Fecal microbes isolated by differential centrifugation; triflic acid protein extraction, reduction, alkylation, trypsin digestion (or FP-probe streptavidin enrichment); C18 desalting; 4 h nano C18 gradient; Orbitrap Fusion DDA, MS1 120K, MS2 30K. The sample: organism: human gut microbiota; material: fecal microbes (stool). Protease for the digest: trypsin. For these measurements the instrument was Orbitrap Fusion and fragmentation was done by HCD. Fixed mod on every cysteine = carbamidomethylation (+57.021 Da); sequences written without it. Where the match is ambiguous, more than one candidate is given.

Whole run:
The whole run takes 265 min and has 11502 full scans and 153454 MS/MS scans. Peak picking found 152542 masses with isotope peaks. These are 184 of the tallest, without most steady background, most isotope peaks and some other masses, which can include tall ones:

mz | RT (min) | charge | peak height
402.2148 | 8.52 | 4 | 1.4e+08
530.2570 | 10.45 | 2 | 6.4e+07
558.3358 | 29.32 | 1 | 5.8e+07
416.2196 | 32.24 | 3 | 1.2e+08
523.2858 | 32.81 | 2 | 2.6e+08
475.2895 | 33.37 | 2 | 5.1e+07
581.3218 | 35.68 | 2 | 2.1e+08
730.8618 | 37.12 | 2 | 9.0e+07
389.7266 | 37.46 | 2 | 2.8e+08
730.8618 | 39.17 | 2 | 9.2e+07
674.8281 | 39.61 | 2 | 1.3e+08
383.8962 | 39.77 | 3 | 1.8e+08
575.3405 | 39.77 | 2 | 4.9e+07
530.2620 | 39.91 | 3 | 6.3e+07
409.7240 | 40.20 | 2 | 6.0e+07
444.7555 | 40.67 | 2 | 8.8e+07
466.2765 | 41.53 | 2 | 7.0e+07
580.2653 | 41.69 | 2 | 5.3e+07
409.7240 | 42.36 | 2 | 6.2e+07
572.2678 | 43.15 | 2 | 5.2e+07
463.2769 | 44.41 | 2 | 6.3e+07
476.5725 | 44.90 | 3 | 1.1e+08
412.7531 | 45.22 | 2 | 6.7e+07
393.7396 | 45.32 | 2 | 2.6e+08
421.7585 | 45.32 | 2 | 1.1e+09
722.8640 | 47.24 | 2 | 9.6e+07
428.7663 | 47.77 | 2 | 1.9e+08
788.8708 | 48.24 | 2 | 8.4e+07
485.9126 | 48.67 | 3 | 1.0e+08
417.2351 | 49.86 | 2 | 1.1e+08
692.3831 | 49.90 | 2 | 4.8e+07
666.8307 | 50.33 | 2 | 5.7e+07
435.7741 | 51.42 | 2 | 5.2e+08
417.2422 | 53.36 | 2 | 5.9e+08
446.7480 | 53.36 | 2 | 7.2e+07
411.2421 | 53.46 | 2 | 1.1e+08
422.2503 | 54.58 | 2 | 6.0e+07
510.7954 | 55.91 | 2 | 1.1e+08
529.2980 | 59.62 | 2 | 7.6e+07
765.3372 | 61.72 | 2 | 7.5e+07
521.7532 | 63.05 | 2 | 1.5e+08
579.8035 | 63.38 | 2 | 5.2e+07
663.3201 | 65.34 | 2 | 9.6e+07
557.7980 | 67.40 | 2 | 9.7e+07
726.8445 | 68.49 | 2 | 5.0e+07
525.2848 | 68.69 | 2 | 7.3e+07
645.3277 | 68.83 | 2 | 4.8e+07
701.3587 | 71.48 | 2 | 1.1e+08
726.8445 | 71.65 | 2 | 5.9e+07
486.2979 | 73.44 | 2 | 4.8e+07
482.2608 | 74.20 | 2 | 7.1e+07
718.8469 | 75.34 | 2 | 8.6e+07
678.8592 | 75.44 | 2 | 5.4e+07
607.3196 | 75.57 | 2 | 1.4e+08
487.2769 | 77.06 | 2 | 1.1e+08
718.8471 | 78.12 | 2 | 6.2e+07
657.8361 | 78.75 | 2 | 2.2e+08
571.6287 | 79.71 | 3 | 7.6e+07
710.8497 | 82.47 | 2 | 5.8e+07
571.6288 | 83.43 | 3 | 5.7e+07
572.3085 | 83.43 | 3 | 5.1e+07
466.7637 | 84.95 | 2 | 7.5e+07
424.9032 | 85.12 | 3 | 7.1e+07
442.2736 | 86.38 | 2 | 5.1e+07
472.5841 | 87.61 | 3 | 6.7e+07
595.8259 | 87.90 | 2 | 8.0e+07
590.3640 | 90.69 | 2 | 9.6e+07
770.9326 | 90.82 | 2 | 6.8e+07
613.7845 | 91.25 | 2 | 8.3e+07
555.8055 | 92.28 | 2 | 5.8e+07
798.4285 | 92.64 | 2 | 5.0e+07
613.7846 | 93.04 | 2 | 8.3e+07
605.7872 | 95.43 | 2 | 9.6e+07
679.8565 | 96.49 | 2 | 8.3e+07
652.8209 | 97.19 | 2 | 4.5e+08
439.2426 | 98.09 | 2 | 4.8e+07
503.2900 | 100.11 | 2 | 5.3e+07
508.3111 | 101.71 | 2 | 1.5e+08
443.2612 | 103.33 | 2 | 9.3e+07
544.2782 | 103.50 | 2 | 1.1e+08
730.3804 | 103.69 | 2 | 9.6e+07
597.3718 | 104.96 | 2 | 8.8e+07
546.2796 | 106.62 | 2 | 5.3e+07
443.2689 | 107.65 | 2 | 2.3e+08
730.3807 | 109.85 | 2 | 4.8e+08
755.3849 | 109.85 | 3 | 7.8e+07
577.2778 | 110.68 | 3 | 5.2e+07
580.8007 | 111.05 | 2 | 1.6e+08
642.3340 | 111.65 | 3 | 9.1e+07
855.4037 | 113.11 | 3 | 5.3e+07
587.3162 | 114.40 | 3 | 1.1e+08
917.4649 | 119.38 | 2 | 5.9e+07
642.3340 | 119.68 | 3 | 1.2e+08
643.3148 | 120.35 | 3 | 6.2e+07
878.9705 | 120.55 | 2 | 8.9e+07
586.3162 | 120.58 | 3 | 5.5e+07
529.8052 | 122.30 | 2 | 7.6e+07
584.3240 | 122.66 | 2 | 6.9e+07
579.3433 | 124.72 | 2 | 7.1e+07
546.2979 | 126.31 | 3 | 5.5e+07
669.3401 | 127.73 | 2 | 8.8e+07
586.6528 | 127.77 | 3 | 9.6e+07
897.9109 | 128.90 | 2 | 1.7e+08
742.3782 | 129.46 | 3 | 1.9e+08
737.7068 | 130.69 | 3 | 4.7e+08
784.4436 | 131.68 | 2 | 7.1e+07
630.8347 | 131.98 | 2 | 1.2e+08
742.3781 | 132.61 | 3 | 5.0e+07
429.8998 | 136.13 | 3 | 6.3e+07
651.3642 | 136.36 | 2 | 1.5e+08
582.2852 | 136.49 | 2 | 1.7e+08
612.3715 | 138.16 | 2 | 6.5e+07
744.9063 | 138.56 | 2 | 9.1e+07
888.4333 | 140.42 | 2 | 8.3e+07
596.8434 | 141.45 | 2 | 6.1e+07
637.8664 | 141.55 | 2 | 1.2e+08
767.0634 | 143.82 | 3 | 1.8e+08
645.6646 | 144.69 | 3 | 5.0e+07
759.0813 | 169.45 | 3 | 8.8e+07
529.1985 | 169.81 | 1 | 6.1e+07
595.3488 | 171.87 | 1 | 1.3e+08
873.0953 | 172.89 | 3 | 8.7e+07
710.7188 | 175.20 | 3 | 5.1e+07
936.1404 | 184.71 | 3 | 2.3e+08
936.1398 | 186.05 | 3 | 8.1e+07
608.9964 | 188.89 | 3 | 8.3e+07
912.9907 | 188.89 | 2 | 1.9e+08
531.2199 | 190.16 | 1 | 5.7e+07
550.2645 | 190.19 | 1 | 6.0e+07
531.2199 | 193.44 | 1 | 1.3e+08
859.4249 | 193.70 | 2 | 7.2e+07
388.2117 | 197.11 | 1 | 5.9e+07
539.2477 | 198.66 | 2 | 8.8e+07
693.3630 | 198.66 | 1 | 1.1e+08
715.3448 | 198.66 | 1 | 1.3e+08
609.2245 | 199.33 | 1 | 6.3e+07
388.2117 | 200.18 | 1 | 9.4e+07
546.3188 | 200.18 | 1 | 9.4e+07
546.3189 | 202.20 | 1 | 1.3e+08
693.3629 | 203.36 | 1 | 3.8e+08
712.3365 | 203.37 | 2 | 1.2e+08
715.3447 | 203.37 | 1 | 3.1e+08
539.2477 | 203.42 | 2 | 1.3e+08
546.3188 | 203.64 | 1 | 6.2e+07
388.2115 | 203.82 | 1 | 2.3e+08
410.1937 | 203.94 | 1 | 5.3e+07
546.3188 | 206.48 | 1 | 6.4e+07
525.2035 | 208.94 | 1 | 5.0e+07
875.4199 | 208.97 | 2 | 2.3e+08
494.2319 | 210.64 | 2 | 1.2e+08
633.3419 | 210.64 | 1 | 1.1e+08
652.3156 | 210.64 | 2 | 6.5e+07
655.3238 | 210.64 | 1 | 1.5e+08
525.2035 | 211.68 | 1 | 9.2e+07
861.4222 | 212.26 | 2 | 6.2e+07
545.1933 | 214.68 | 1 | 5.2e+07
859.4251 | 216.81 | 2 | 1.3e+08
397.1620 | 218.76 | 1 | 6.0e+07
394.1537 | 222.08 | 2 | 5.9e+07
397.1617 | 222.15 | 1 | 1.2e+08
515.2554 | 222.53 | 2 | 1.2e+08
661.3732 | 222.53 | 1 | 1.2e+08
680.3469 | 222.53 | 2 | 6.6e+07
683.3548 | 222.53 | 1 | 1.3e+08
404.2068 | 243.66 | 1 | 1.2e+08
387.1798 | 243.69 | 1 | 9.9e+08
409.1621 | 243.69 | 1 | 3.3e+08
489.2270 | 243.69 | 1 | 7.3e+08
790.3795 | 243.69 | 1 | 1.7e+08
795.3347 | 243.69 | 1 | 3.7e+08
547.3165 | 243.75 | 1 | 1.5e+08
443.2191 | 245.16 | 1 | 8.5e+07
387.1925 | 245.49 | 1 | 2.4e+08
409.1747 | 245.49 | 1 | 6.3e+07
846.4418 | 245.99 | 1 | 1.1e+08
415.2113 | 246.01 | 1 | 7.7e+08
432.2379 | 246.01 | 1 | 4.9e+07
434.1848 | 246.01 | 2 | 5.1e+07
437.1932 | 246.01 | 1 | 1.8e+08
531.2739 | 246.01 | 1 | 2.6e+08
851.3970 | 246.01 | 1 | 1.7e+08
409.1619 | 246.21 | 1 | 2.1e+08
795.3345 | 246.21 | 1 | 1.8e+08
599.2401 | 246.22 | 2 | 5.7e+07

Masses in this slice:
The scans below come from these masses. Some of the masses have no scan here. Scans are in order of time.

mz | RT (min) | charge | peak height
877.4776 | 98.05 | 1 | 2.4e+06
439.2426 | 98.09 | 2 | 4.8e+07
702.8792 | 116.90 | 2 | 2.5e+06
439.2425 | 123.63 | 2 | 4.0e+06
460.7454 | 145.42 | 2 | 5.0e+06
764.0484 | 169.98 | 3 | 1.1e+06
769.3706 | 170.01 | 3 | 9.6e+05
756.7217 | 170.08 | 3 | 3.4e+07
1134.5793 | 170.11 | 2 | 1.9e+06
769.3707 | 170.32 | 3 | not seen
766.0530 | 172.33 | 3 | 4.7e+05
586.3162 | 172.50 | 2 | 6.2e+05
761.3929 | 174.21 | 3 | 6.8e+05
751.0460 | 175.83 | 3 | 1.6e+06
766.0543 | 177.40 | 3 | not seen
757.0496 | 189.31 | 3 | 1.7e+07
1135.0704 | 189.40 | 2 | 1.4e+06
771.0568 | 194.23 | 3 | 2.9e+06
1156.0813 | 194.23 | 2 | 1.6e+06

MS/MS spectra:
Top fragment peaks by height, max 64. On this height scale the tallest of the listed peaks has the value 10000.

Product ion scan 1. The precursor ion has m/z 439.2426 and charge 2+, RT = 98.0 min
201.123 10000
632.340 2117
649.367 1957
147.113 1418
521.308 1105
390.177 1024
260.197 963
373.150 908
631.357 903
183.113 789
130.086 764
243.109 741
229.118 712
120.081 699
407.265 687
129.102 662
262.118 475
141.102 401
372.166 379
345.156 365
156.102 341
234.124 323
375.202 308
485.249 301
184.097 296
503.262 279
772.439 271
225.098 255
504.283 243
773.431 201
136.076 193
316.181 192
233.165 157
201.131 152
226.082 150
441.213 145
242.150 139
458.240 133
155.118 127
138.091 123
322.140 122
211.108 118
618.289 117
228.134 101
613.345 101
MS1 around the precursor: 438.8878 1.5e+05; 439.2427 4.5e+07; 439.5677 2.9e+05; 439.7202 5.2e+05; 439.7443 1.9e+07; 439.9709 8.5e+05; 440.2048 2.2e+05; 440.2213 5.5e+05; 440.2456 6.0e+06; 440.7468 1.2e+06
Fragment matches: 147.11 y1; 260.20 y2; 407.27 y3; 521.31 y4; 649.37 y5; 229.12 b2; 618.29 b5; 129.10 y1-H2O; 130.09 y1-NH3; 504.28 y4-NH3; 632.34 y5-NH3; 211.11 b2-H2O; 201.12 a2; 234.12 int NF-CO; 242.15 int LQ; 243.11 int QN; 262.12 int NF; 375.20 int NFL; 390.18 int QNF; 503.26 int LQNF; 120.08 imm(F)
Best candidate: DLQNFLK (85%); or DLQNFIK (10%)
Mass alone cannot separate the I and L versions.

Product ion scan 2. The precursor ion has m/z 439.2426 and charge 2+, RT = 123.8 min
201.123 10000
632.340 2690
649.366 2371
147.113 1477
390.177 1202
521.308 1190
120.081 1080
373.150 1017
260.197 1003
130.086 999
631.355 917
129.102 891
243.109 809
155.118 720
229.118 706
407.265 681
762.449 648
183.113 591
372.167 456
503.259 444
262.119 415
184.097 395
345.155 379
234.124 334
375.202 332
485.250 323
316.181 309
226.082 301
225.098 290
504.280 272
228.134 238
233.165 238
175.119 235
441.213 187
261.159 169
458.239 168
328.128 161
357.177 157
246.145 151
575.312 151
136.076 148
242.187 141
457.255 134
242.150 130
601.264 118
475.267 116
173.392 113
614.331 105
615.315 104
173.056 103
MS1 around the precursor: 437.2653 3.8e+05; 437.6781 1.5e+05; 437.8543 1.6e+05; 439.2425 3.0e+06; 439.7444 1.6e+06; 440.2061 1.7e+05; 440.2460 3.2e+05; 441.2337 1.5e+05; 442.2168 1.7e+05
The same precursor as scan 1, but 26 min later. The peaks in common include that scan's b2, y1, y2, y3, y4 and y5.
Fragment matches: 147.11 y1; 260.20 y2; 407.27 y3; 521.31 y4; 261.16 y4²⁺; 649.37 y5; 762.45 y6; 229.12 b2; 357.18 b3; 129.10 y1-H2O; 130.09 y1-NH3; 242.19 y2-H2O; 504.28 y4-NH3; 632.34 y5-NH3; 601.26 b5-NH3; 201.12 a2; 234.12 int NF-CO; 242.15 int LQ; 243.11 int QN; 262.12 int NF; 375.20 int NFL; 390.18 int QNF; 503.26 int LQNF; 120.08 imm(F)
Best candidate: DLQNFLK (85%); or DLQNFIK (10%)
Mass alone cannot separate the I and L versions.

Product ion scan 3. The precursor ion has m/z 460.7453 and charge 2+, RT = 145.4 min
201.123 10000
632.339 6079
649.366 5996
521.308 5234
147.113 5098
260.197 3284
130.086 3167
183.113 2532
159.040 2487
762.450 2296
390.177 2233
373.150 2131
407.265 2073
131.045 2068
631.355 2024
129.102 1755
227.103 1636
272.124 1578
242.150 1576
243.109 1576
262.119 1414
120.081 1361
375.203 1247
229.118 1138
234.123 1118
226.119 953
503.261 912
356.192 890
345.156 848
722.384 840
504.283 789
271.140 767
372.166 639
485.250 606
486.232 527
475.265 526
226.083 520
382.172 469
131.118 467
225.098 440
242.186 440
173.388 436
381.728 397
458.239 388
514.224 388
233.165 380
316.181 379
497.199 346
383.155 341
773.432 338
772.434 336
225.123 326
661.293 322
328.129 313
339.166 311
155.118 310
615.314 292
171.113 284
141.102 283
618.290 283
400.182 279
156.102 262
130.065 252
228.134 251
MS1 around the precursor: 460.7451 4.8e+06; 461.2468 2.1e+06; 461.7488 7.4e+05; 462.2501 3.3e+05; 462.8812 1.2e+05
Compared with scan 1, the neutral mass is about 43.01 Da heavier. Shared peaks include scan 1's y1, y2, y3, y4 and y5. Shifted by that mass: scan 1's b2 to 272.12, b5 to 661.29.
Fragment matches: 147.11 y1; 260.20 y2; 407.27 y3; 521.31 y4; 649.37 y5; 762.45 y6; 381.73 y6²⁺; 159.04 b1; 272.12 b2; 400.18 b3; 514.22 b4; 661.29 b5; 129.10 y1-H2O; 130.09 y1-NH3; 242.19 y2-H2O; 504.28 y4-NH3; 632.34 y5-NH3; 382.17 b3-H2O; 383.16 b3-NH3; 497.20 b4-NH3; 131.05 a1; 486.23 a4; 234.12 int NF-CO; 242.15 int LQ; 243.11 int QN; 262.12 int NF; 356.19 int LQN; 375.20 int NFL; 390.18 int QNF; 503.26 int LQNF; 120.08 imm(F)
Best candidate: (+43.01)-DLQNFLK (90%)

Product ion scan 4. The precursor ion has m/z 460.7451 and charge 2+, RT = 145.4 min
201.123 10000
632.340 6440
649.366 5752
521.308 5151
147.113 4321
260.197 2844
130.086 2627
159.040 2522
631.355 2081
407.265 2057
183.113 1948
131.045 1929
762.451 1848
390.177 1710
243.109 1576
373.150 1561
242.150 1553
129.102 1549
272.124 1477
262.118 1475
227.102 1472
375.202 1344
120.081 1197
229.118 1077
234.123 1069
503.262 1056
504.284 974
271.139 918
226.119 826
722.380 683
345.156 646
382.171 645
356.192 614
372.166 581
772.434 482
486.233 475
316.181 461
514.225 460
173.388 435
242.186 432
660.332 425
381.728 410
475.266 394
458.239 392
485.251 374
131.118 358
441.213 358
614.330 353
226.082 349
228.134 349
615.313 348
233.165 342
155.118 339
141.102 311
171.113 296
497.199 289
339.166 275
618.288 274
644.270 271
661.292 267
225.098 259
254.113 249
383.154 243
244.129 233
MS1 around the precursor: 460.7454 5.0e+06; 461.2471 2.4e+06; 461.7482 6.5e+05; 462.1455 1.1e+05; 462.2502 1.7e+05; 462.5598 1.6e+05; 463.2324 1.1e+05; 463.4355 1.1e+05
The same precursor as scan 3 and at about the same time. The peaks in common include scan 3's b5, y1, y2, y3, y4, y5, y6 and y6²⁺.
Fragment matches: 147.11 y1; 260.20 y2; 407.27 y3; 521.31 y4; 649.37 y5; 762.45 y6; 381.73 y6²⁺; 159.04 b1; 272.12 b2; 514.23 b4; 661.29 b5; 129.10 y1-H2O; 130.09 y1-NH3; 242.19 y2-H2O; 504.28 y4-NH3; 632.34 y5-NH3; 254.11 b2-H2O; 382.17 b3-H2O; 383.15 b3-NH3; 497.20 b4-NH3; 644.27 b5-NH3; 131.05 a1; 244.13 a2; 486.23 a4; 234.12 int NF-CO; 242.15 int LQ; 243.11 int QN; 262.12 int NF; 356.19 int LQN; 375.20 int NFL; 390.18 int QNF; 503.26 int LQNF; 120.08 imm(F)
Best candidate: (+43.01)-DLQNFLK (90%)

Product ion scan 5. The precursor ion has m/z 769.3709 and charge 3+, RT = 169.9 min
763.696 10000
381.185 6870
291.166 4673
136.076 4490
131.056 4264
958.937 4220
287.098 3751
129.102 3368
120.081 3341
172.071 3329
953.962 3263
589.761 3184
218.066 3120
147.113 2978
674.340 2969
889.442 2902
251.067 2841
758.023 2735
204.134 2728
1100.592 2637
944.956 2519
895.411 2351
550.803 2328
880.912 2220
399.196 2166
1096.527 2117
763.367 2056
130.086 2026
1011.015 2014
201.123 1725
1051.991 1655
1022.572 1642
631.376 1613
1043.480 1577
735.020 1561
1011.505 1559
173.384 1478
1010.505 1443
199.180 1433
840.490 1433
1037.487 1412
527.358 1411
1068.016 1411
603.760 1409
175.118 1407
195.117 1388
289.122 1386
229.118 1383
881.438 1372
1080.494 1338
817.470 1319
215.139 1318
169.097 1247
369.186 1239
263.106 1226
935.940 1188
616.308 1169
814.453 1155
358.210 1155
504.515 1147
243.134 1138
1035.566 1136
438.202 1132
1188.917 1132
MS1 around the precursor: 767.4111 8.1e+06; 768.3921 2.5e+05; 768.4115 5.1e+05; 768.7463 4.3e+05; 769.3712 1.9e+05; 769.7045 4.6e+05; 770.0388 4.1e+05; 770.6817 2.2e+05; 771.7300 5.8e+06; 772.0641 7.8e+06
Fragment matches: 147.11 y1; 204.13 y2; 291.17 y3; 631.38 y6; 817.47 y8; 1100.59 y11; 550.80 y11²⁺; 889.44 y16²⁺; 953.96 y17²⁺; 1010.51 y18²⁺; 1068.02 y19²⁺; 1096.53 y20²⁺; 172.07 b2; 287.10 b3; 603.76 b10²⁺; 958.94 b17²⁺; 1051.99 b19²⁺; 1080.49 b20²⁺; 129.10 y1-H2O; 130.09 y1-NH3; 944.96 y17-H2O²⁺; 1043.48 b19-NH3²⁺; 763.37 precursor-H2O³⁺; 763.70 precursor-NH3³⁺; 201.12 int DL-CO; 215.14 int LE-CO; 229.12 int DL; 243.13 int LE; 120.08 imm(F)
Best candidate: NGDLEEIFLHPGESVIQVSGK + a calcium ion in place of two protons (+37.947 Da) (site open) (90%)

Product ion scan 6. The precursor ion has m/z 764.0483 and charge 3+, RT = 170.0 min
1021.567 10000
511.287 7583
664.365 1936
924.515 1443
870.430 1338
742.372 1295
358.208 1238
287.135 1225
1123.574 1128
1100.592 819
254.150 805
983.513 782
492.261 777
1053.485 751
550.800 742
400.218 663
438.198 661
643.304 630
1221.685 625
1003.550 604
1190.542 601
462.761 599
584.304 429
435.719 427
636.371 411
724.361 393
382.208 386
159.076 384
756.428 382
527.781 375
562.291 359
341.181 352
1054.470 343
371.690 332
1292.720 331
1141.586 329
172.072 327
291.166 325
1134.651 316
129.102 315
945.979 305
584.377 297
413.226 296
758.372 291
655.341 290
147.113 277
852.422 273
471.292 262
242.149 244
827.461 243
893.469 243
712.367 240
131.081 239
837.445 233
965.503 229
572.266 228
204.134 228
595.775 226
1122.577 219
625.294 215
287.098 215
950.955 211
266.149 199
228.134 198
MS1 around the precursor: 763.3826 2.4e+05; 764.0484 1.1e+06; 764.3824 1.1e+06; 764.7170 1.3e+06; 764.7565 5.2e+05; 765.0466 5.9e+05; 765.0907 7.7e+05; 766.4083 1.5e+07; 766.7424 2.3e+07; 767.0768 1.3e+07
Fragment matches: 147.11 y1; 204.13 y2; 291.17 y3; 1100.59 y11; 550.80 y11²⁺; 945.98 y17²⁺; 172.07 b2; 287.10 b3; 1053.49 b9; 1190.54 b10; 595.78 b10²⁺; 950.96 b17²⁺; 129.10 y1-H2O; 758.37 precursor-NH3³⁺
Best candidate: NGDLEEIFLHPGESVIQVSGK with a sodium ion in place of a proton (+21.982 Da) (unlocalised) (40%)

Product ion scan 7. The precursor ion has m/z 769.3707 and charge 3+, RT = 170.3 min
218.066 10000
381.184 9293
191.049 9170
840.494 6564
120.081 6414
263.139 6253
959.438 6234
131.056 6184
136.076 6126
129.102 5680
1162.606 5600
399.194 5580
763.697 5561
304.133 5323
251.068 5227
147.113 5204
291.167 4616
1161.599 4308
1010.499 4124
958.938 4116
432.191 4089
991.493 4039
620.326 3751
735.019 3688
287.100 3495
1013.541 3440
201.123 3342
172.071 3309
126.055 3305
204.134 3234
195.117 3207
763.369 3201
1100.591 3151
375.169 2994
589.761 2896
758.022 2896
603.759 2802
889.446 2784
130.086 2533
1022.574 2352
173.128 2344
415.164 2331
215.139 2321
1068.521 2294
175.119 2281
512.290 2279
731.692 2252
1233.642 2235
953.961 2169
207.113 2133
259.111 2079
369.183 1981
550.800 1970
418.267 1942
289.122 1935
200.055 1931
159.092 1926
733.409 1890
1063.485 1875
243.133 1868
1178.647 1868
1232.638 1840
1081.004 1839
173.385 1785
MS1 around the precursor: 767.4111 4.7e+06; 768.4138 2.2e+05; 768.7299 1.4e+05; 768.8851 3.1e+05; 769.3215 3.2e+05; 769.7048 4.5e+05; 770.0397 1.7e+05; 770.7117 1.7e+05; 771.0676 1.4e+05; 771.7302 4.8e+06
Fragment matches: 147.11 y1; 204.13 y2; 291.17 y3; 1100.59 y11; 550.80 y11²⁺; 889.45 y16²⁺; 953.96 y17²⁺; 1010.50 y18²⁺; 172.07 b2; 287.10 b3; 603.76 b10²⁺; 958.94 b17²⁺; 129.10 y1-H2O; 130.09 y1-NH3; 763.37 precursor-H2O³⁺; 763.70 precursor-NH3³⁺; 120.08 imm(F); 959.44 b17²⁺ M+1
Best candidate: NGDLEEIFLHPGESVIQVSGK plus a calcium ion in place of two protons (+37.947 Da), site not determined (40%)

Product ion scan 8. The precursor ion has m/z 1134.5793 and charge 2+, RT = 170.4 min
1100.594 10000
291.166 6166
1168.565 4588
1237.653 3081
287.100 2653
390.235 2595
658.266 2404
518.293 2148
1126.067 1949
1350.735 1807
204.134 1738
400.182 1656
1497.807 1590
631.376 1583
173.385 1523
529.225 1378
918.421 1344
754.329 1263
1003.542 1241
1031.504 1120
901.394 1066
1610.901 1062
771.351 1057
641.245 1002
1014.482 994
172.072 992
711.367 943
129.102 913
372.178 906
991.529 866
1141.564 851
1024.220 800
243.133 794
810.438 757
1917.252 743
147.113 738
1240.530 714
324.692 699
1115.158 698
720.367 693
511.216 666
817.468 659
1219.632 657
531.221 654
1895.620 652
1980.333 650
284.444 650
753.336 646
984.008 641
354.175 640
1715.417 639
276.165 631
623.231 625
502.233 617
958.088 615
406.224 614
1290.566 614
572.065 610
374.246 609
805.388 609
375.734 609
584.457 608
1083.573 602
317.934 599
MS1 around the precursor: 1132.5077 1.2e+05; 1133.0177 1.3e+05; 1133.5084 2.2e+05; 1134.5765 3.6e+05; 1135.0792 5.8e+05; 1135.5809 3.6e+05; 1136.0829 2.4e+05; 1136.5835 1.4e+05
Relative to scan 5, the neutral mass is about 37.95 Da lighter. The peaks in common include that scan's b2, b3, y1, y2, y3, y6 and y11. Shifted by that mass, divided by the ion's charge: scan 5's y18²⁺ to 991.53.
Fragment matches: 147.11 y1; 204.13 y2; 291.17 y3; 390.24 y4; 518.29 y5; 631.38 y6; 1003.54 y10; 1100.59 y11; 1237.65 y12; 1350.74 y13; 1497.81 y14; 1610.90 y15; 991.53 y18²⁺; 172.07 b2; 287.10 b3; 400.18 b4; 529.23 b5; 658.27 b6; 771.35 b7; 918.42 b8; 1031.50 b9; 1168.57 b10; 129.10 y1-H2O; 1083.57 y11-NH3; 1219.63 y12-H2O; 511.22 b5-H2O; 641.25 b6-NH3; 753.34 b7-H2O; 754.33 b7-NH3; 901.39 b8-NH3; 1014.48 b9-NH3; 1126.07 precursor-NH3²⁺; 243.13 int LE; 372.18 int LEE; 374.25 int IFL
Best candidate: NGDLEEIFLHPGESVIQVSGK (99%)

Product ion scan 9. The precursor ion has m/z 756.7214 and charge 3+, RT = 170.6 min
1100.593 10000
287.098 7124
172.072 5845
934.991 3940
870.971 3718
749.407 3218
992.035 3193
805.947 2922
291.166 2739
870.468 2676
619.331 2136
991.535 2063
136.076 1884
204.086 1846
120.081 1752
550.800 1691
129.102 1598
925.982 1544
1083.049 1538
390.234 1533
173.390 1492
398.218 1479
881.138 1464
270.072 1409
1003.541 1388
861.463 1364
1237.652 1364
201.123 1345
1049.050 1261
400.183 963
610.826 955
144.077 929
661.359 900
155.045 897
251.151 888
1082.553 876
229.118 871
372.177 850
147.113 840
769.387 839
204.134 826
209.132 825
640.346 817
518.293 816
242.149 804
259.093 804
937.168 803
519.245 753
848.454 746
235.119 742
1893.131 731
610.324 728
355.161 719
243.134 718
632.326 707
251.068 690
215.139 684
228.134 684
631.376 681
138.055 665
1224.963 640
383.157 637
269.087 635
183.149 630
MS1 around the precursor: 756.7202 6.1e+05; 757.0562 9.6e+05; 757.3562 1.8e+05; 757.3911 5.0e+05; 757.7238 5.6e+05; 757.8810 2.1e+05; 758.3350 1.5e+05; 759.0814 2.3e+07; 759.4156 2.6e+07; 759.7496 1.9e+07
Same neutral mass as scan 8, in a different charge state and at about the same time. Shared peaks include scan 8's y3, y4, y5, y6, y10, y11, y12 and y18²⁺.
Fragment matches: 147.11 y1; 204.13 y2; 291.17 y3; 390.23 y4; 518.29 y5; 631.38 y6; 1003.54 y10; 1100.59 y11; 550.80 y11²⁺; 1237.65 y12; 619.33 y12²⁺; 749.41 y14²⁺; 805.95 y15²⁺; 870.47 y16²⁺; 934.99 y17²⁺; 991.54 y18²⁺; 661.36 y18³⁺; 1049.05 y19²⁺; 172.07 b2; 287.10 b3; 400.18 b4; 129.10 y1-H2O; 610.32 y12-H2O²⁺; 861.46 y16-H2O²⁺; 925.98 y17-H2O²⁺; 155.05 b2-NH3; 269.09 b3-H2O; 270.07 b3-NH3; 383.16 b4-NH3; 144.08 a2; 201.12 int DL-CO; 215.14 int LE-CO; 228.13 int QV; 229.12 int DL; 235.12 int HP; 242.15 int IQ; 243.13 int LE; 251.15 int LH; 259.09 int EE; 372.18 int LEE; 398.22 int FLH; 519.25 int EEIF; 120.08 imm(F); 610.83 y12-H2O²⁺ M+1; 870.97 y16²⁺ M+1; 992.04 y18²⁺ M+1
Best candidate: NGDLEEIFLHPGESVIQVSGK (99%)

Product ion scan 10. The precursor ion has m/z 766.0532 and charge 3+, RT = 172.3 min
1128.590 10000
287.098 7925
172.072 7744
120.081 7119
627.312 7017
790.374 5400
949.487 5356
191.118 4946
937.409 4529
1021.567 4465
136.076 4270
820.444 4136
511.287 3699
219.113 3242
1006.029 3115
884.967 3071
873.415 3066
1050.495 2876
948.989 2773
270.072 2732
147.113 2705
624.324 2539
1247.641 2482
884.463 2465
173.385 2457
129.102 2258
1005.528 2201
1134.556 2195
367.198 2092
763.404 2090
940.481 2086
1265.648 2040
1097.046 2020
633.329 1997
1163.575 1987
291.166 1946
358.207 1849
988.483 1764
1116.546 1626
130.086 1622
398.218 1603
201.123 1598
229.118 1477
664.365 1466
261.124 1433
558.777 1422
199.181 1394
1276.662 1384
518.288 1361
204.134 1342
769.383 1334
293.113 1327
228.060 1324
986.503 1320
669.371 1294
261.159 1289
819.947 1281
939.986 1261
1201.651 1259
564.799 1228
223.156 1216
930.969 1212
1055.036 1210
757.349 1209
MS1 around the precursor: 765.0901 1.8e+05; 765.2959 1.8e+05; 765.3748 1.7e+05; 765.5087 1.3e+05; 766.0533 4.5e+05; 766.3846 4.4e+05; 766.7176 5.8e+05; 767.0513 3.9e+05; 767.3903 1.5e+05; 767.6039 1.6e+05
Against scan 8, the neutral mass is about 27.99 Da heavier. The peaks in common include scan 8's b2, b3, y1, y2, y3 and y5. Shifted by that mass, divided by the ion's charge: scan 8's y11 to 1128.59, y12 to 1265.65, y18²⁺ to 1005.53.
Fragment matches: 147.11 y1; 204.13 y2; 291.17 y3; 518.29 y5; 1128.59 y11; 564.80 y11²⁺; 1265.65 y12; 633.33 y12²⁺; 763.40 y14²⁺; 819.95 y15²⁺; 884.46 y16²⁺; 948.99 y17²⁺; 1005.53 y18²⁺; 172.07 b2; 287.10 b3; 129.10 y1-H2O; 130.09 y1-NH3; 1247.64 y12-H2O; 624.32 y12-H2O²⁺; 939.99 y17-H2O²⁺; 940.48 y17-NH3²⁺; 270.07 b3-NH3; 201.12 int DL-CO; 229.12 int DL; 261.16 int IF; 398.22 int FLH; 120.08 imm(F); 884.97 y16²⁺ M+1; 949.49 y17²⁺ M+1; 1006.03 y18²⁺ M+1
Best candidate: NGDLEEIFLHPGES(+27.99)VIQVSGK (80%)

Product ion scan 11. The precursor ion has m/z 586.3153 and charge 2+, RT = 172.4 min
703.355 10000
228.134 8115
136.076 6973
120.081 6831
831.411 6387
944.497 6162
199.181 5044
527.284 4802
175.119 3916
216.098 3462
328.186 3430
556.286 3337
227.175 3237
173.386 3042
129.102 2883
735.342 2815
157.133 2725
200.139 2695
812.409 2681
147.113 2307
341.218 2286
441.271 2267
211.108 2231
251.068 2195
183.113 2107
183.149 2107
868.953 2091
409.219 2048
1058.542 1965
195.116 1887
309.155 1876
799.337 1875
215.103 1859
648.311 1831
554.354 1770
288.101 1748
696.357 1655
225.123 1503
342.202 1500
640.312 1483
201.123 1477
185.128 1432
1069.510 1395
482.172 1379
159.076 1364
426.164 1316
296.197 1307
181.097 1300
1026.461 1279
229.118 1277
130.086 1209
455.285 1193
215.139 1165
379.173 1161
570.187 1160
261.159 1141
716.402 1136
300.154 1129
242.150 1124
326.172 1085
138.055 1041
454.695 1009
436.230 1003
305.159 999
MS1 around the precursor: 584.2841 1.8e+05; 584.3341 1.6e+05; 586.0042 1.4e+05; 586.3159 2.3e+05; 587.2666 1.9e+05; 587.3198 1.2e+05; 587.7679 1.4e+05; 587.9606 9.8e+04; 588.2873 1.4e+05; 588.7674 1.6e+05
Fragment matches: 175.12 y1; 409.22 y3; 556.29 y4; 703.36 y5; 831.41 y6; 944.50 y7; 1058.54 y8; 228.13 b2; 341.22 b3; 305.16 y2-NH3; 211.11 b2-NH3; 200.14 a2; 120.08 imm(F)
Best candidate: LNLQFFSFR (99%)
Likely also present: LIVDLIYQSGFEGM(+15.99)R, charge 3, m/z 586.30; its peaks: 227.18 b2; 379.17 y3; 441.27 b4; 554.35 b5; 799.34 y7

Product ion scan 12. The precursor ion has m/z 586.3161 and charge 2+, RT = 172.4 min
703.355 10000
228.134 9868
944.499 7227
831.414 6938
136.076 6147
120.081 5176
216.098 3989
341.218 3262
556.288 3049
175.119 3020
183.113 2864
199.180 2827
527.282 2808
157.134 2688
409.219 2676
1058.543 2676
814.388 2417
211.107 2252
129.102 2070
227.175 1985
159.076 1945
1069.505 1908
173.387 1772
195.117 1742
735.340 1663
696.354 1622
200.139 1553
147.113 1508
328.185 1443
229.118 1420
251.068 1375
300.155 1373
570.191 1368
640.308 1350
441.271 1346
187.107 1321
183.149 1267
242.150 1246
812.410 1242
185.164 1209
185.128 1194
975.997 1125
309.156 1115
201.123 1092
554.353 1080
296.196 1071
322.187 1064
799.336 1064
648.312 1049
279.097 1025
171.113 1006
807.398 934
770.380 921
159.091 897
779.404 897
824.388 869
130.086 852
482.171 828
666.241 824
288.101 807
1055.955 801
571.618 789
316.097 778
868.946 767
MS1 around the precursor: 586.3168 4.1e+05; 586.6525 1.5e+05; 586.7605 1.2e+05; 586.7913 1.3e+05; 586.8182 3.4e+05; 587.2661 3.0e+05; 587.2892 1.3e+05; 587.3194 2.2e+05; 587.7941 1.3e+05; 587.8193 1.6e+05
The same precursor as scan 11 and at about the same time. The peaks in common include that scan's b3, y1, y3, y4, y5, y6, y7 and y8.
Fragment matches: 175.12 y1; 322.19 y2; 409.22 y3; 556.29 y4; 703.36 y5; 831.41 y6; 944.50 y7; 1058.54 y8; 228.13 b2; 341.22 b3; 814.39 y6-NH3; 211.11 b2-NH3; 200.14 a2; 242.15 int LQ; 120.08 imm(F)
Best candidate: LNLQFFSFR (99%)

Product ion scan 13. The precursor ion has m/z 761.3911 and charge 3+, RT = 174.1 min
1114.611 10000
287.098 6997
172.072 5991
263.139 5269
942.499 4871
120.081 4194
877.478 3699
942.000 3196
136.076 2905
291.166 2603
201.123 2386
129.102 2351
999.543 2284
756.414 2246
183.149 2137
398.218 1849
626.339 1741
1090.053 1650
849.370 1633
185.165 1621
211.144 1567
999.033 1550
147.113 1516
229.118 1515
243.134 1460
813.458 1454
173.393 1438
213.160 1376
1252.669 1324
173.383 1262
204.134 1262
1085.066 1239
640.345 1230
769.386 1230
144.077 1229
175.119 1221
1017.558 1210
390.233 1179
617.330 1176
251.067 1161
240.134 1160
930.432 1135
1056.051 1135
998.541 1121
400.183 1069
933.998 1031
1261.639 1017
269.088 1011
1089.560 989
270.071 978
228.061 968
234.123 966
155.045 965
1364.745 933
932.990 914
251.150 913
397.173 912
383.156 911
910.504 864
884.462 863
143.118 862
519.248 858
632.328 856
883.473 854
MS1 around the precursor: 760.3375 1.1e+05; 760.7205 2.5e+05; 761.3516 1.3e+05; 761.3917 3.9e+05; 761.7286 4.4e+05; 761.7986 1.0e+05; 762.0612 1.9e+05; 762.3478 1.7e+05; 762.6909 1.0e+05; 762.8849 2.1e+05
Compared with scan 8, this peptide measures about 14.01 Da heavier. The peaks in common include that scan's b2, b3, b4, y1, y2, y3 and y4. Moved by the same mass, divided by the ion's charge: scan 8's y10 to 1017.56, y11 to 1114.61, y13 to 1364.75, y18²⁺ to 998.54.
Fragment matches: 147.11 y1; 204.13 y2; 291.17 y3; 390.23 y4; 1017.56 y10; 1114.61 y11; 626.34 y12²⁺; 1364.75 y13; 756.41 y14²⁺; 877.48 y16²⁺; 942.00 y17²⁺; 998.54 y18²⁺; 1056.05 y19²⁺; 172.07 b2; 287.10 b3; 400.18 b4; 129.10 y1-H2O; 999.54 y10-H2O; 617.33 y12-H2O²⁺; 932.99 y17-H2O²⁺; 155.05 b2-NH3; 269.09 b3-H2O; 270.07 b3-NH3; 383.16 b4-NH3; 144.08 a2; 185.17 int VI-CO; 201.12 int DL-CO; 213.16 int VI; 229.12 int DL; 243.13 int LE; 251.15 int LH; 398.22 int FLH; 519.25 int EEIF; 120.08 imm(F); 942.50 y17²⁺ M+1
Best candidate: NGDLEEIFLHPGE(+14.02)SVIQVSGK (80%)

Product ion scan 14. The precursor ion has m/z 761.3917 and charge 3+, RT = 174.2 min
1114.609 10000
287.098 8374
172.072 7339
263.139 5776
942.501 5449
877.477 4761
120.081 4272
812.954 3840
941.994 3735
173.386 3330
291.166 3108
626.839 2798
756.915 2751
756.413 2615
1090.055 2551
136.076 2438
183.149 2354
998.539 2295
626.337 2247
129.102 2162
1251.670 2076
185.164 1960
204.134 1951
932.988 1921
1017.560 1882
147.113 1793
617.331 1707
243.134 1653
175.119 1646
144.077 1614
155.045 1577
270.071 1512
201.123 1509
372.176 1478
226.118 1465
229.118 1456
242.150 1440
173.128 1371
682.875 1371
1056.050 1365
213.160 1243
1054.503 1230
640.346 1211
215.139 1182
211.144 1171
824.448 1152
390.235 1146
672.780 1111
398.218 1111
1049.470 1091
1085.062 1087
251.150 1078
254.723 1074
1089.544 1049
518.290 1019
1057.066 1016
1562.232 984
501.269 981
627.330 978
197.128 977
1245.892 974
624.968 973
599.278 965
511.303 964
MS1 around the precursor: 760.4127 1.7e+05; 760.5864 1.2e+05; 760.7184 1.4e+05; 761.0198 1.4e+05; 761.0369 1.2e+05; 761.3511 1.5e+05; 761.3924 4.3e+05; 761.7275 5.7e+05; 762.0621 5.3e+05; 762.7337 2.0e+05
Compared with scan 8, the neutral mass is about 14.01 Da heavier. Shared peaks include that scan's b2, b3, y1, y2, y3, y4 and y5. Shifted by that mass, divided by the ion's charge: scan 8's y10 to 1017.56, y11 to 1114.61, y12 to 1251.67, y18²⁺ to 998.54.
Fragment matches: 147.11 y1; 204.13 y2; 291.17 y3; 390.24 y4; 518.29 y5; 1017.56 y10; 1114.61 y11; 1251.67 y12; 626.34 y12²⁺; 682.88 y13²⁺; 756.41 y14²⁺; 812.95 y15²⁺; 877.48 y16²⁺; 941.99 y17²⁺; 998.54 y18²⁺; 1056.05 y19²⁺; 172.07 b2; 287.10 b3; 129.10 y1-H2O; 501.27 y5-NH3; 617.33 y12-H2O²⁺; 932.99 y17-H2O²⁺; 155.05 b2-NH3; 270.07 b3-NH3; 144.08 a2; 185.16 int VI-CO; 201.12 int DL-CO; 213.16 int VI; 215.14 int LE-CO; 229.12 int DL; 242.15 int IQ; 243.13 int LE; 251.15 int LH; 372.18 int LEE; 398.22 int FLH; 511.30 int IFLH; 120.08 imm(F); 626.84 y12²⁺ M+1; 756.92 y14²⁺ M+1; 942.50 y17²⁺ M+1
Best candidate: NGDLEEIFLHPGE(+14.02)SVIQVSGK (85%)

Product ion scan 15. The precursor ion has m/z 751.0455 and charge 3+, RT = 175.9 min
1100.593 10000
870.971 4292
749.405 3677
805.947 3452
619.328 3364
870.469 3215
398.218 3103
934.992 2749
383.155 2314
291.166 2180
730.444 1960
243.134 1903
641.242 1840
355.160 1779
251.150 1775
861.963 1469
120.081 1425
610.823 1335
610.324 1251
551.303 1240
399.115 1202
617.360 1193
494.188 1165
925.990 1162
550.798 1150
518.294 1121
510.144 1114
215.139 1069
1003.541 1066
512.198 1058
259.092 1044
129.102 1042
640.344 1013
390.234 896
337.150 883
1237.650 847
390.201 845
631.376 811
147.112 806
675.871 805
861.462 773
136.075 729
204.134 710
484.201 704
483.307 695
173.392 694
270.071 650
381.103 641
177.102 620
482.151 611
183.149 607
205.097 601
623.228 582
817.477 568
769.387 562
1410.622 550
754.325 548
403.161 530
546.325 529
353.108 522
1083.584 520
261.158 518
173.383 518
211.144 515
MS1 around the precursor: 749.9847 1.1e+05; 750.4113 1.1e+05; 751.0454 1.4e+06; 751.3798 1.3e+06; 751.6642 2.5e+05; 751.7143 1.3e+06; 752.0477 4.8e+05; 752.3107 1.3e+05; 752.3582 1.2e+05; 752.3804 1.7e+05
Compared with scan 9, the neutral mass is about 17.03 Da lighter. Shared peaks include scan 9's y11, y11²⁺, y12, y12²⁺, y14²⁺, y15²⁺, y16²⁺ and y17²⁺. Shifted by that mass: that scan's b3 to 270.07, b4 to 383.16.
Fragment matches: 147.11 y1; 204.13 y2; 291.17 y3; 390.23 y4; 518.29 y5; 631.38 y6; 730.44 y7; 817.48 y8; 1003.54 y10; 1100.59 y11; 550.80 y11²⁺; 1237.65 y12; 619.33 y12²⁺; 675.87 y13²⁺; 749.41 y14²⁺; 805.95 y15²⁺; 870.47 y16²⁺; 934.99 y17²⁺; 270.07 b3; 383.16 b4; 512.20 b5; 641.24 b6; 754.33 b7; 129.10 y1-H2O; 610.32 y12-H2O²⁺; 861.46 y16-H2O²⁺; 861.96 y16-NH3²⁺; 925.99 y17-H2O²⁺; 494.19 b5-H2O; 623.23 b6-H2O; 355.16 a4; 484.20 a5; 215.14 int LE-CO; 243.13 int LE; 251.15 int LH; 259.09 int EE; 261.16 int IF; 390.20 int EIF; 398.22 int FLH; 120.08 imm(F); 551.30 y11²⁺ M+1; 610.82 y12-H2O²⁺ M+1; 870.97 y16²⁺ M+1
Best candidate: N(-17.03)GDLEEIFLHPGESVIQVSGK (70%)

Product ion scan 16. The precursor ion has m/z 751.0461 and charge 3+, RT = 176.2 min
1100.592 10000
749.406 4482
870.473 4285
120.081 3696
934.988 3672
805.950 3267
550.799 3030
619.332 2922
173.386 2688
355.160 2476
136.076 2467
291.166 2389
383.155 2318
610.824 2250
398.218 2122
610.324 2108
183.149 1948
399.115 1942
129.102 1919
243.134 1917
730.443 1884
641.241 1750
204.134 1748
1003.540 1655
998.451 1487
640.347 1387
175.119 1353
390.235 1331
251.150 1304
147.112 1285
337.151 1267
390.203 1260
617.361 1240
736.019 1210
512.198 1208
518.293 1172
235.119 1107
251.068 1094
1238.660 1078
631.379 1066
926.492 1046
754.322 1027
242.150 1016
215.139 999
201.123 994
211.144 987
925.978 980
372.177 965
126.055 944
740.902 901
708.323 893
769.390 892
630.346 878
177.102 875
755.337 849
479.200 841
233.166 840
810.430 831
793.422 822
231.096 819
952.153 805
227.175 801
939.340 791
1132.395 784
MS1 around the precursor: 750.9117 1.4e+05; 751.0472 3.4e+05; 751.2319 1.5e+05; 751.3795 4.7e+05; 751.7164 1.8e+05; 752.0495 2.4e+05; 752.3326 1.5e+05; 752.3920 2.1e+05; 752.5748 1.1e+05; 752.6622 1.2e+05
Relative to scan 9, this peptide measures about 17.03 Da lighter. Shared peaks include that scan's y10, y11, y11²⁺, y12²⁺, y14²⁺, y15²⁺, y16²⁺ and y17²⁺. Shifted by that mass: scan 9's b4 to 383.16.
Fragment matches: 147.11 y1; 204.13 y2; 291.17 y3; 390.24 y4; 518.29 y5; 631.38 y6; 730.44 y7; 1003.54 y10; 1100.59 y11; 550.80 y11²⁺; 619.33 y12²⁺; 749.41 y14²⁺; 805.95 y15²⁺; 870.47 y16²⁺; 934.99 y17²⁺; 383.16 b4; 512.20 b5; 641.24 b6; 754.32 b7; 129.10 y1-H2O; 610.32 y12-H2O²⁺; 925.98 y17-H2O²⁺; 355.16 a4; 215.14 int LE-CO; 235.12 int HP; 242.15 int IQ; 243.13 int LE; 251.15 int LH; 372.18 int LEE; 390.20 int EIF; 398.22 int FLH; 120.08 imm(F); 610.82 y12-H2O²⁺ M+1
Best candidate: N(-17.03)GDLEEIFLHPGESVIQVSGK (70%)

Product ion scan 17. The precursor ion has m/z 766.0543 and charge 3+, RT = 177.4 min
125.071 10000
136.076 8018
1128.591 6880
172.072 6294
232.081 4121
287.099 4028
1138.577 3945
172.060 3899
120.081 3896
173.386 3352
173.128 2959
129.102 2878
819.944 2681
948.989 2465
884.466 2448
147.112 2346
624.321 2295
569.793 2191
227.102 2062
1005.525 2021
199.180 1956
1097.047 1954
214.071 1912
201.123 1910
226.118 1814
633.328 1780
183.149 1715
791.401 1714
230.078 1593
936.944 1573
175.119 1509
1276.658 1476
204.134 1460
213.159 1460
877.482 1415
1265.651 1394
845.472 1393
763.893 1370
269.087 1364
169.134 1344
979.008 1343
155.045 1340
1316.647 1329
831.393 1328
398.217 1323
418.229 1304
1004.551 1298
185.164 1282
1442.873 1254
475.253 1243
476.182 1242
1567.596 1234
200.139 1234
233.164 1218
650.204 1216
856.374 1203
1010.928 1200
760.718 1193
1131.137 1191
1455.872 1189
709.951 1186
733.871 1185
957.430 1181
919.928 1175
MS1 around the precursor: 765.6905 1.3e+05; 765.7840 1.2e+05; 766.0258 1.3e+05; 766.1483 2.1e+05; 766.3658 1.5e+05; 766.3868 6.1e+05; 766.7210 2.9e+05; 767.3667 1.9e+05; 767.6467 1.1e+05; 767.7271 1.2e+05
Against scan 8, the neutral mass is about 28.00 Da heavier. The peaks in common include scan 8's b2, b3, y1 and y2. Shifted by that mass, divided by the ion's charge: that scan's y4 to 418.23, y11 to 1128.59, y12 to 1265.65, y18²⁺ to 1005.53.
Fragment matches: 147.11 y1; 204.13 y2; 418.23 y4; 845.47 y8; 1128.59 y11; 1265.65 y12; 633.33 y12²⁺; 819.94 y15²⁺; 884.47 y16²⁺; 948.99 y17²⁺; 1005.53 y18²⁺; 172.07 b2; 287.10 b3; 129.10 y1-H2O; 624.32 y12-H2O²⁺; 155.05 b2-NH3; 269.09 b3-H2O; 398.22 int FLH; 120.08 imm(F)
Best candidate: NGDLEEIFLHPGESVIQVS(+27.99)GK (85%)

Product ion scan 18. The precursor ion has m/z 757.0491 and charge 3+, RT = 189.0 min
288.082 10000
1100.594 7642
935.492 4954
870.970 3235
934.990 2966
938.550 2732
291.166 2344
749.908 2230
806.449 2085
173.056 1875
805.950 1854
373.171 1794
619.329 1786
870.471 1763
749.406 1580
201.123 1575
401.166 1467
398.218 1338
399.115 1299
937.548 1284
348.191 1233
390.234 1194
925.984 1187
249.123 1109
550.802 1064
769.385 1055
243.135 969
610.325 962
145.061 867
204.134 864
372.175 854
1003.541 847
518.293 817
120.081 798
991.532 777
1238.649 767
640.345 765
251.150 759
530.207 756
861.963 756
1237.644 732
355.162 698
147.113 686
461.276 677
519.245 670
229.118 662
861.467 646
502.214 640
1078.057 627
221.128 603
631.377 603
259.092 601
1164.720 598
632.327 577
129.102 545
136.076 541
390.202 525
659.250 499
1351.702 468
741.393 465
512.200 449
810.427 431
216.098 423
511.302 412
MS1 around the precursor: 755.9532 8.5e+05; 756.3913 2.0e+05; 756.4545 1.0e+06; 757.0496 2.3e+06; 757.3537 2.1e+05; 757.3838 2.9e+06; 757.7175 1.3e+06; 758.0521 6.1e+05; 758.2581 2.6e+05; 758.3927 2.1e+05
Compared with scan 8, this peptide measures about 0.98 Da heavier. Shared peaks include scan 8's y3, y4, y5, y6, y10, y11, y12 and y18²⁺. Moved by the same mass: scan 8's b2 to 173.06, b3 to 288.08, b4 to 401.17, b5 to 530.21, b6 to 659.25.
Fragment matches: 147.11 y1; 204.13 y2; 291.17 y3; 390.23 y4; 518.29 y5; 631.38 y6; 1003.54 y10; 1100.59 y11; 550.80 y11²⁺; 1237.64 y12; 619.33 y12²⁺; 749.41 y14²⁺; 805.95 y15²⁺; 870.47 y16²⁺; 934.99 y17²⁺; 991.53 y18²⁺; 173.06 b2; 288.08 b3; 401.17 b4; 530.21 b5; 659.25 b6; 129.10 y1-H2O; 610.33 y12-H2O²⁺; 861.47 y16-H2O²⁺; 861.96 y16-NH3²⁺; 925.98 y17-H2O²⁺; 512.20 b5-H2O; 145.06 a2; 373.17 a4; 502.21 a5; 201.12 int DL-CO; 229.12 int DL; 243.14 int LE; 251.15 int LH; 259.09 int EE; 372.18 int LEE; 390.20 int EIF; 398.22 int FLH; 511.30 int IFLH; 519.25 int EEIF; 120.08 imm(F); 749.91 y14²⁺ M+1; 806.45 y15²⁺ M+1; 870.97 y16²⁺ M+1; 935.49 y17²⁺ M+1; 1238.65 y12 M+1
Best candidate: N(+0.98)GDLEEIFLHPGESVIQVSGK (98%)

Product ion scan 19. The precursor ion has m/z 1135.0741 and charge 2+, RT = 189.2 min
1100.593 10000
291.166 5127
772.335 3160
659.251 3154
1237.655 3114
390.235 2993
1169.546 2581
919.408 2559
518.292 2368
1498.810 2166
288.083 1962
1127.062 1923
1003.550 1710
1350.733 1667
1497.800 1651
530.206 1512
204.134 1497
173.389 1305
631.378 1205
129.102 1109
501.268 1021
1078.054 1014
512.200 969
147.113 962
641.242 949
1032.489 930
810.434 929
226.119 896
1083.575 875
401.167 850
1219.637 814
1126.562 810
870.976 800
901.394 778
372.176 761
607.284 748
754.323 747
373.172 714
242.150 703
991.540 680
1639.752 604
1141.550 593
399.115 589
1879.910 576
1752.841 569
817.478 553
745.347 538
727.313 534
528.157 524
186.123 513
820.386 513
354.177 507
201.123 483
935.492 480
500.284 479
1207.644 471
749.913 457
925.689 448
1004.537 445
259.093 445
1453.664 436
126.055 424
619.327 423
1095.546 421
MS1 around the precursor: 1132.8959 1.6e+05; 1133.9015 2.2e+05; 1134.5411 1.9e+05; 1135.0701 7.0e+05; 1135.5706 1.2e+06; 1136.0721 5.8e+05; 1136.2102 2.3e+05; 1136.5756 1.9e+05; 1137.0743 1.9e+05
The same neutral mass as scan 18, in a different charge state and at about the same time. Recurring here: that scan's y4, y5, y6, y10, y11, y12, y12²⁺ and y18²⁺.
Fragment matches: 147.11 y1; 204.13 y2; 291.17 y3; 390.24 y4; 518.29 y5; 631.38 y6; 817.48 y8; 1003.55 y10; 1100.59 y11; 1237.66 y12; 619.33 y12²⁺; 1350.73 y13; 1497.80 y14; 991.54 y18²⁺; 288.08 b3; 401.17 b4; 530.21 b5; 659.25 b6; 772.34 b7; 919.41 b8; 1032.49 b9; 1169.55 b10; 1879.91 b17; 129.10 y1-H2O; 186.12 y2-H2O; 500.28 y5-H2O; 501.27 y5-NH3; 1083.58 y11-NH3; 1219.64 y12-H2O; 512.20 b5-H2O; 641.24 b6-H2O; 754.32 b7-H2O; 901.39 b8-H2O; 373.17 a4; 1141.55 a10; 1126.56 precursor-NH3²⁺; 242.15 int IQ; 259.09 int EE; 372.18 int LEE; 1127.06 precursor-NH3²⁺ M+1; 1498.81 y14 M+1
Best candidate: N(+0.98)GDLEEIFLHPGESVIQVSGK (98%)

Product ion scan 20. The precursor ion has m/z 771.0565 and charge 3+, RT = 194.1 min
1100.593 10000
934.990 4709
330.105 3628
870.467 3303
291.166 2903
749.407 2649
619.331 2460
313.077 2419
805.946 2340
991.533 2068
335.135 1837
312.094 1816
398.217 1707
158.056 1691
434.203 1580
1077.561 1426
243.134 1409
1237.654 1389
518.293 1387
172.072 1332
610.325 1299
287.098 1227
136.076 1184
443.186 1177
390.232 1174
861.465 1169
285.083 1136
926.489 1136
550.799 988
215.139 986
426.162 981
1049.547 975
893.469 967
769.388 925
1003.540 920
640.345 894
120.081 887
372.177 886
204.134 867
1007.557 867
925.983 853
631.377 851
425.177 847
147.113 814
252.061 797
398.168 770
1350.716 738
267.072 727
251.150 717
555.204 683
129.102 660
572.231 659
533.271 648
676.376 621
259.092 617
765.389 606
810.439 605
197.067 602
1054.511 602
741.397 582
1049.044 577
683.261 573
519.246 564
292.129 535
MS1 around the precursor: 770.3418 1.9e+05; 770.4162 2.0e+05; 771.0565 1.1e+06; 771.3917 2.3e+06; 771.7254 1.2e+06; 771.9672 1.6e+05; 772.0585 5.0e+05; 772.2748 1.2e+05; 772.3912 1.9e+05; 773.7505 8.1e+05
Fragment matches: 147.11 y1; 204.13 y2; 291.17 y3; 390.23 y4; 518.29 y5; 631.38 y6; 1003.54 y10; 1100.59 y11; 550.80 y11²⁺; 1237.65 y12; 619.33 y12²⁺; 749.41 y14²⁺; 805.95 y15²⁺; 870.47 y16²⁺; 934.99 y17²⁺; 991.53 y18²⁺; 1049.04 y19²⁺; 1077.56 y20²⁺; 158.06 b1; 330.11 b3; 443.19 b4; 572.23 b5; 1054.51 b19²⁺; 129.10 y1-H2O; 610.33 y12-H2O²⁺; 861.47 y16-H2O²⁺; 925.98 y17-H2O²⁺; 197.07 b2-H2O; 312.09 b3-H2O; 313.08 b3-NH3; 425.18 b4-H2O; 426.16 b4-NH3; 555.20 b5-NH3; 683.26 b6-H2O; 215.14 int LE-CO; 243.13 int LE; 251.15 int LH; 259.09 int EE; 372.18 int LEE; 398.22 int FLH; 519.25 int EEIF; 120.08 imm(F); 926.49 y17-H2O²⁺ M+1; 1049.55 y19²⁺ M+1
Best candidate: (+43.01)-NGDLEEIFLHPGESVIQVSGK (40%)

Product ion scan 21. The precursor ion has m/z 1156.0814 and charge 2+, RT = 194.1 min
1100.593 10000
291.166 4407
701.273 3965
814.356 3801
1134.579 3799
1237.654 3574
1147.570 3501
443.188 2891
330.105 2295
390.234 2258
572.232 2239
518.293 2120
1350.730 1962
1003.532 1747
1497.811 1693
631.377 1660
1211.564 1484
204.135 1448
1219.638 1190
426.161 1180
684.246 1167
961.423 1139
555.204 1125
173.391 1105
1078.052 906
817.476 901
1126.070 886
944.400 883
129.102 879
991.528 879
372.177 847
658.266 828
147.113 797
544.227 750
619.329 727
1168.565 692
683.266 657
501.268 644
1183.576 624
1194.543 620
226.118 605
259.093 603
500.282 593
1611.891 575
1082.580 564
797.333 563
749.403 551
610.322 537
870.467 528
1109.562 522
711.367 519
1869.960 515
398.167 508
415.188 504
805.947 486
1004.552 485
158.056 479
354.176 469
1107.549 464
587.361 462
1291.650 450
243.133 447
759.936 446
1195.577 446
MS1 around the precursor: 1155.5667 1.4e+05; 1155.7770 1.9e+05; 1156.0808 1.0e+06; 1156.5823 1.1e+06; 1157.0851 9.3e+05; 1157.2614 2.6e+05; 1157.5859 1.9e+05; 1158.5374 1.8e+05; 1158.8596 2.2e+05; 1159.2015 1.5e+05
Against scan 8, the neutral mass is about 43.00 Da heavier. Recurring here: that scan's y5, y6, y10, y11, y12, y13, y14 and y18²⁺. Shifted by that mass: scan 8's b3 to 330.11, b4 to 443.19, b5 to 572.23, b6 to 701.27, b7 to 814.36.
Fragment matches: 147.11 y1; 204.14 y2; 291.17 y3; 390.23 y4; 518.29 y5; 631.38 y6; 817.48 y8; 1003.53 y10; 1100.59 y11; 1237.65 y12; 619.33 y12²⁺; 1350.73 y13; 1497.81 y14; 749.40 y14²⁺; 805.95 y15²⁺; 870.47 y16²⁺; 991.53 y18²⁺; 158.06 b1; 330.11 b3; 443.19 b4; 572.23 b5; 701.27 b6; 814.36 b7; 961.42 b8; 1211.56 b10; 129.10 y1-H2O; 500.28 y5-H2O; 501.27 y5-NH3; 1082.58 y11-H2O; 1219.64 y12-H2O; 610.32 y12-H2O²⁺; 426.16 b4-NH3; 555.20 b5-NH3; 683.27 b6-H2O; 684.25 b6-NH3; 797.33 b7-NH3; 944.40 b8-NH3; 1194.54 b10-NH3; 1183.58 a10; 1147.57 precursor-NH3²⁺; 243.13 int LE; 259.09 int EE; 372.18 int LEE
Best candidate: (+43.01)-NGDLEEIFLHPGESVIQVSGK (50%)

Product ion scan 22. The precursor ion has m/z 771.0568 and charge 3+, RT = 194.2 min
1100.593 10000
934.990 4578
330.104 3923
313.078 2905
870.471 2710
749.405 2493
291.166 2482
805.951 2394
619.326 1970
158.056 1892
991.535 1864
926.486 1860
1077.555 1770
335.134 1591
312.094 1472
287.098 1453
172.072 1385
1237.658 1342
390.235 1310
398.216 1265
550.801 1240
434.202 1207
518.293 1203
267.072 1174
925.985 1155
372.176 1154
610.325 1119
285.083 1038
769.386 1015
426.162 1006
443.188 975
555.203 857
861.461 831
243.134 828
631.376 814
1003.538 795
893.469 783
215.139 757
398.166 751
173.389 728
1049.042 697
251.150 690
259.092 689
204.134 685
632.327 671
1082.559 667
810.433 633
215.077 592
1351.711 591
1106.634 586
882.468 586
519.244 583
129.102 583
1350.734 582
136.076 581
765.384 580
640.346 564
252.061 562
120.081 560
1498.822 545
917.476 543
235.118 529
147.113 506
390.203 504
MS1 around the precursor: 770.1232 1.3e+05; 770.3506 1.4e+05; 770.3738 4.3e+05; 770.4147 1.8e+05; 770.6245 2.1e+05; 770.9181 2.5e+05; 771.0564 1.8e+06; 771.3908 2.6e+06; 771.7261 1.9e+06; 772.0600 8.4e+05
Relative to scan 8, this peptide measures about 43.00 Da heavier. Recurring here: scan 8's y4, y5, y6, y10, y11, y12, y13 and y18²⁺. Moved by the same mass: scan 8's b2 to 215.08, b3 to 330.10, b4 to 443.19.
Fragment matches: 147.11 y1; 204.13 y2; 291.17 y3; 390.24 y4; 518.29 y5; 631.38 y6; 1003.54 y10; 1100.59 y11; 550.80 y11²⁺; 1237.66 y12; 619.33 y12²⁺; 1350.73 y13; 749.41 y14²⁺; 805.95 y15²⁺; 870.47 y16²⁺; 934.99 y17²⁺; 991.54 y18²⁺; 1049.04 y19²⁺; 1077.56 y20²⁺; 158.06 b1; 215.08 b2; 330.10 b3; 443.19 b4; 129.10 y1-H2O; 610.33 y12-H2O²⁺; 861.46 y16-H2O²⁺; 925.99 y17-H2O²⁺; 926.49 y17-NH3²⁺; 312.09 b3-H2O; 313.08 b3-NH3; 426.16 b4-NH3; 555.20 b5-NH3; 765.38 precursor-NH3³⁺; 215.14 int LE-CO; 235.12 int HP; 243.13 int LE; 251.15 int LH; 259.09 int EE; 372.18 int LEE; 390.20 int EIF; 398.22 int FLH; 519.24 int EEIF; 120.08 imm(F)
Best candidate: (+43.01)-NGDLEEIFLHPGESVIQVSGK (50%)

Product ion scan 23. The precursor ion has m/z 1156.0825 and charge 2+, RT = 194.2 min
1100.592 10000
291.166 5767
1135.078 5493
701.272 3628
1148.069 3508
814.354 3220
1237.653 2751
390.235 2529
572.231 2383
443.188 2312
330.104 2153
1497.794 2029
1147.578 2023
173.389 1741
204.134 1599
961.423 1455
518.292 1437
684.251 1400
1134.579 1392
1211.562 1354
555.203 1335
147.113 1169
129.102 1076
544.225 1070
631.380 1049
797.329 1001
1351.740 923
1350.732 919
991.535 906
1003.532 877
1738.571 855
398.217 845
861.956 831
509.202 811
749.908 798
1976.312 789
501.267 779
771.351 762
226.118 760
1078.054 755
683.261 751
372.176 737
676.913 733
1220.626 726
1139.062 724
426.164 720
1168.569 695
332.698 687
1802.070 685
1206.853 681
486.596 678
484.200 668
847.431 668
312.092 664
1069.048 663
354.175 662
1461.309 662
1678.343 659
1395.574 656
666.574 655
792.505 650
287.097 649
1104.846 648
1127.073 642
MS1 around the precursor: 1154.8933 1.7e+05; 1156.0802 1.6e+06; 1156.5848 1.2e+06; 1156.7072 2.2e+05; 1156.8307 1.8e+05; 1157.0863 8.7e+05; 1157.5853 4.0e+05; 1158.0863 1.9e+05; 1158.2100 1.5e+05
Compared with scan 8, the neutral mass is about 43.01 Da heavier. Recurring here: that scan's y5, y6, y10, y11, y12, y13, y14 and y18²⁺. Shifted by that mass: that scan's b3 to 330.10, b4 to 443.19, b5 to 572.23, b6 to 701.27, b7 to 814.35.
Fragment matches: 147.11 y1; 204.13 y2; 291.17 y3; 390.24 y4; 518.29 y5; 631.38 y6; 1003.53 y10; 1100.59 y11; 1237.65 y12; 1350.73 y13; 1497.79 y14; 991.54 y18²⁺; 330.10 b3; 443.19 b4; 572.23 b5; 701.27 b6; 814.35 b7; 961.42 b8; 1211.56 b10; 129.10 y1-H2O; 501.27 y5-NH3; 1220.63 y12-NH3; 861.96 y16-NH3²⁺; 1069.05 y20-NH3²⁺; 312.09 b3-H2O; 426.16 b4-NH3; 555.20 b5-NH3; 683.26 b6-H2O; 684.25 b6-NH3; 797.33 b7-NH3; 1147.58 precursor-NH3²⁺; 372.18 int LEE; 398.22 int FLH; 1351.74 y13 M+1
Best candidate: (+43.01)-NGDLEEIFLHPGESVIQVSGK (60%)

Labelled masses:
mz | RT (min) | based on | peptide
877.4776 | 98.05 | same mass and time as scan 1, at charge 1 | DLQNFLK
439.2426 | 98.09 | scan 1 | DLQNFLK
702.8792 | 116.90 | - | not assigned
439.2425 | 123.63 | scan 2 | DLQNFLK
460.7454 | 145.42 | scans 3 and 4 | (+43.01)-DLQNFLK
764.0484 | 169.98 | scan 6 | NGDLEEIFLHPGESVIQVSGK + a sodium ion in place of a proton (+21.982 Da) (site open) (only a guess)
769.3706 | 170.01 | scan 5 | NGDLEEIFLHPGESVIQVSGK, carrying a calcium ion in place of two protons (+37.947 Da) at an undetermined site
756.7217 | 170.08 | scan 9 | NGDLEEIFLHPGESVIQVSGK
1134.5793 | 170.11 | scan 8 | NGDLEEIFLHPGESVIQVSGK
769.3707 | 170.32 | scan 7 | NGDLEEIFLHPGESVIQVSGK plus a calcium ion in place of two protons (+37.947 Da), site not determined (only a guess)
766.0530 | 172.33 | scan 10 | NGDLEEIFLHPGES(+27.99)VIQVSGK (uncertain)
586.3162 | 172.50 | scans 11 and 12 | LNLQFFSFR
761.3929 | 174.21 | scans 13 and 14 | NGDLEEIFLHPGE(+14.02)SVIQVSGK
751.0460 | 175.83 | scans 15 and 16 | N(-17.03)GDLEEIFLHPGESVIQVSGK (uncertain)
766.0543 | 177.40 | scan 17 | NGDLEEIFLHPGESVIQVS(+27.99)GK
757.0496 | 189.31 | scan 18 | N(+0.98)GDLEEIFLHPGESVIQVSGK
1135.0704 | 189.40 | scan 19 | N(+0.98)GDLEEIFLHPGESVIQVSGK
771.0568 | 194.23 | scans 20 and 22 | (+43.01)-NGDLEEIFLHPGESVIQVSGK (uncertain)
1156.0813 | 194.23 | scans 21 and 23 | (+43.01)-NGDLEEIFLHPGESVIQVSGK (uncertain)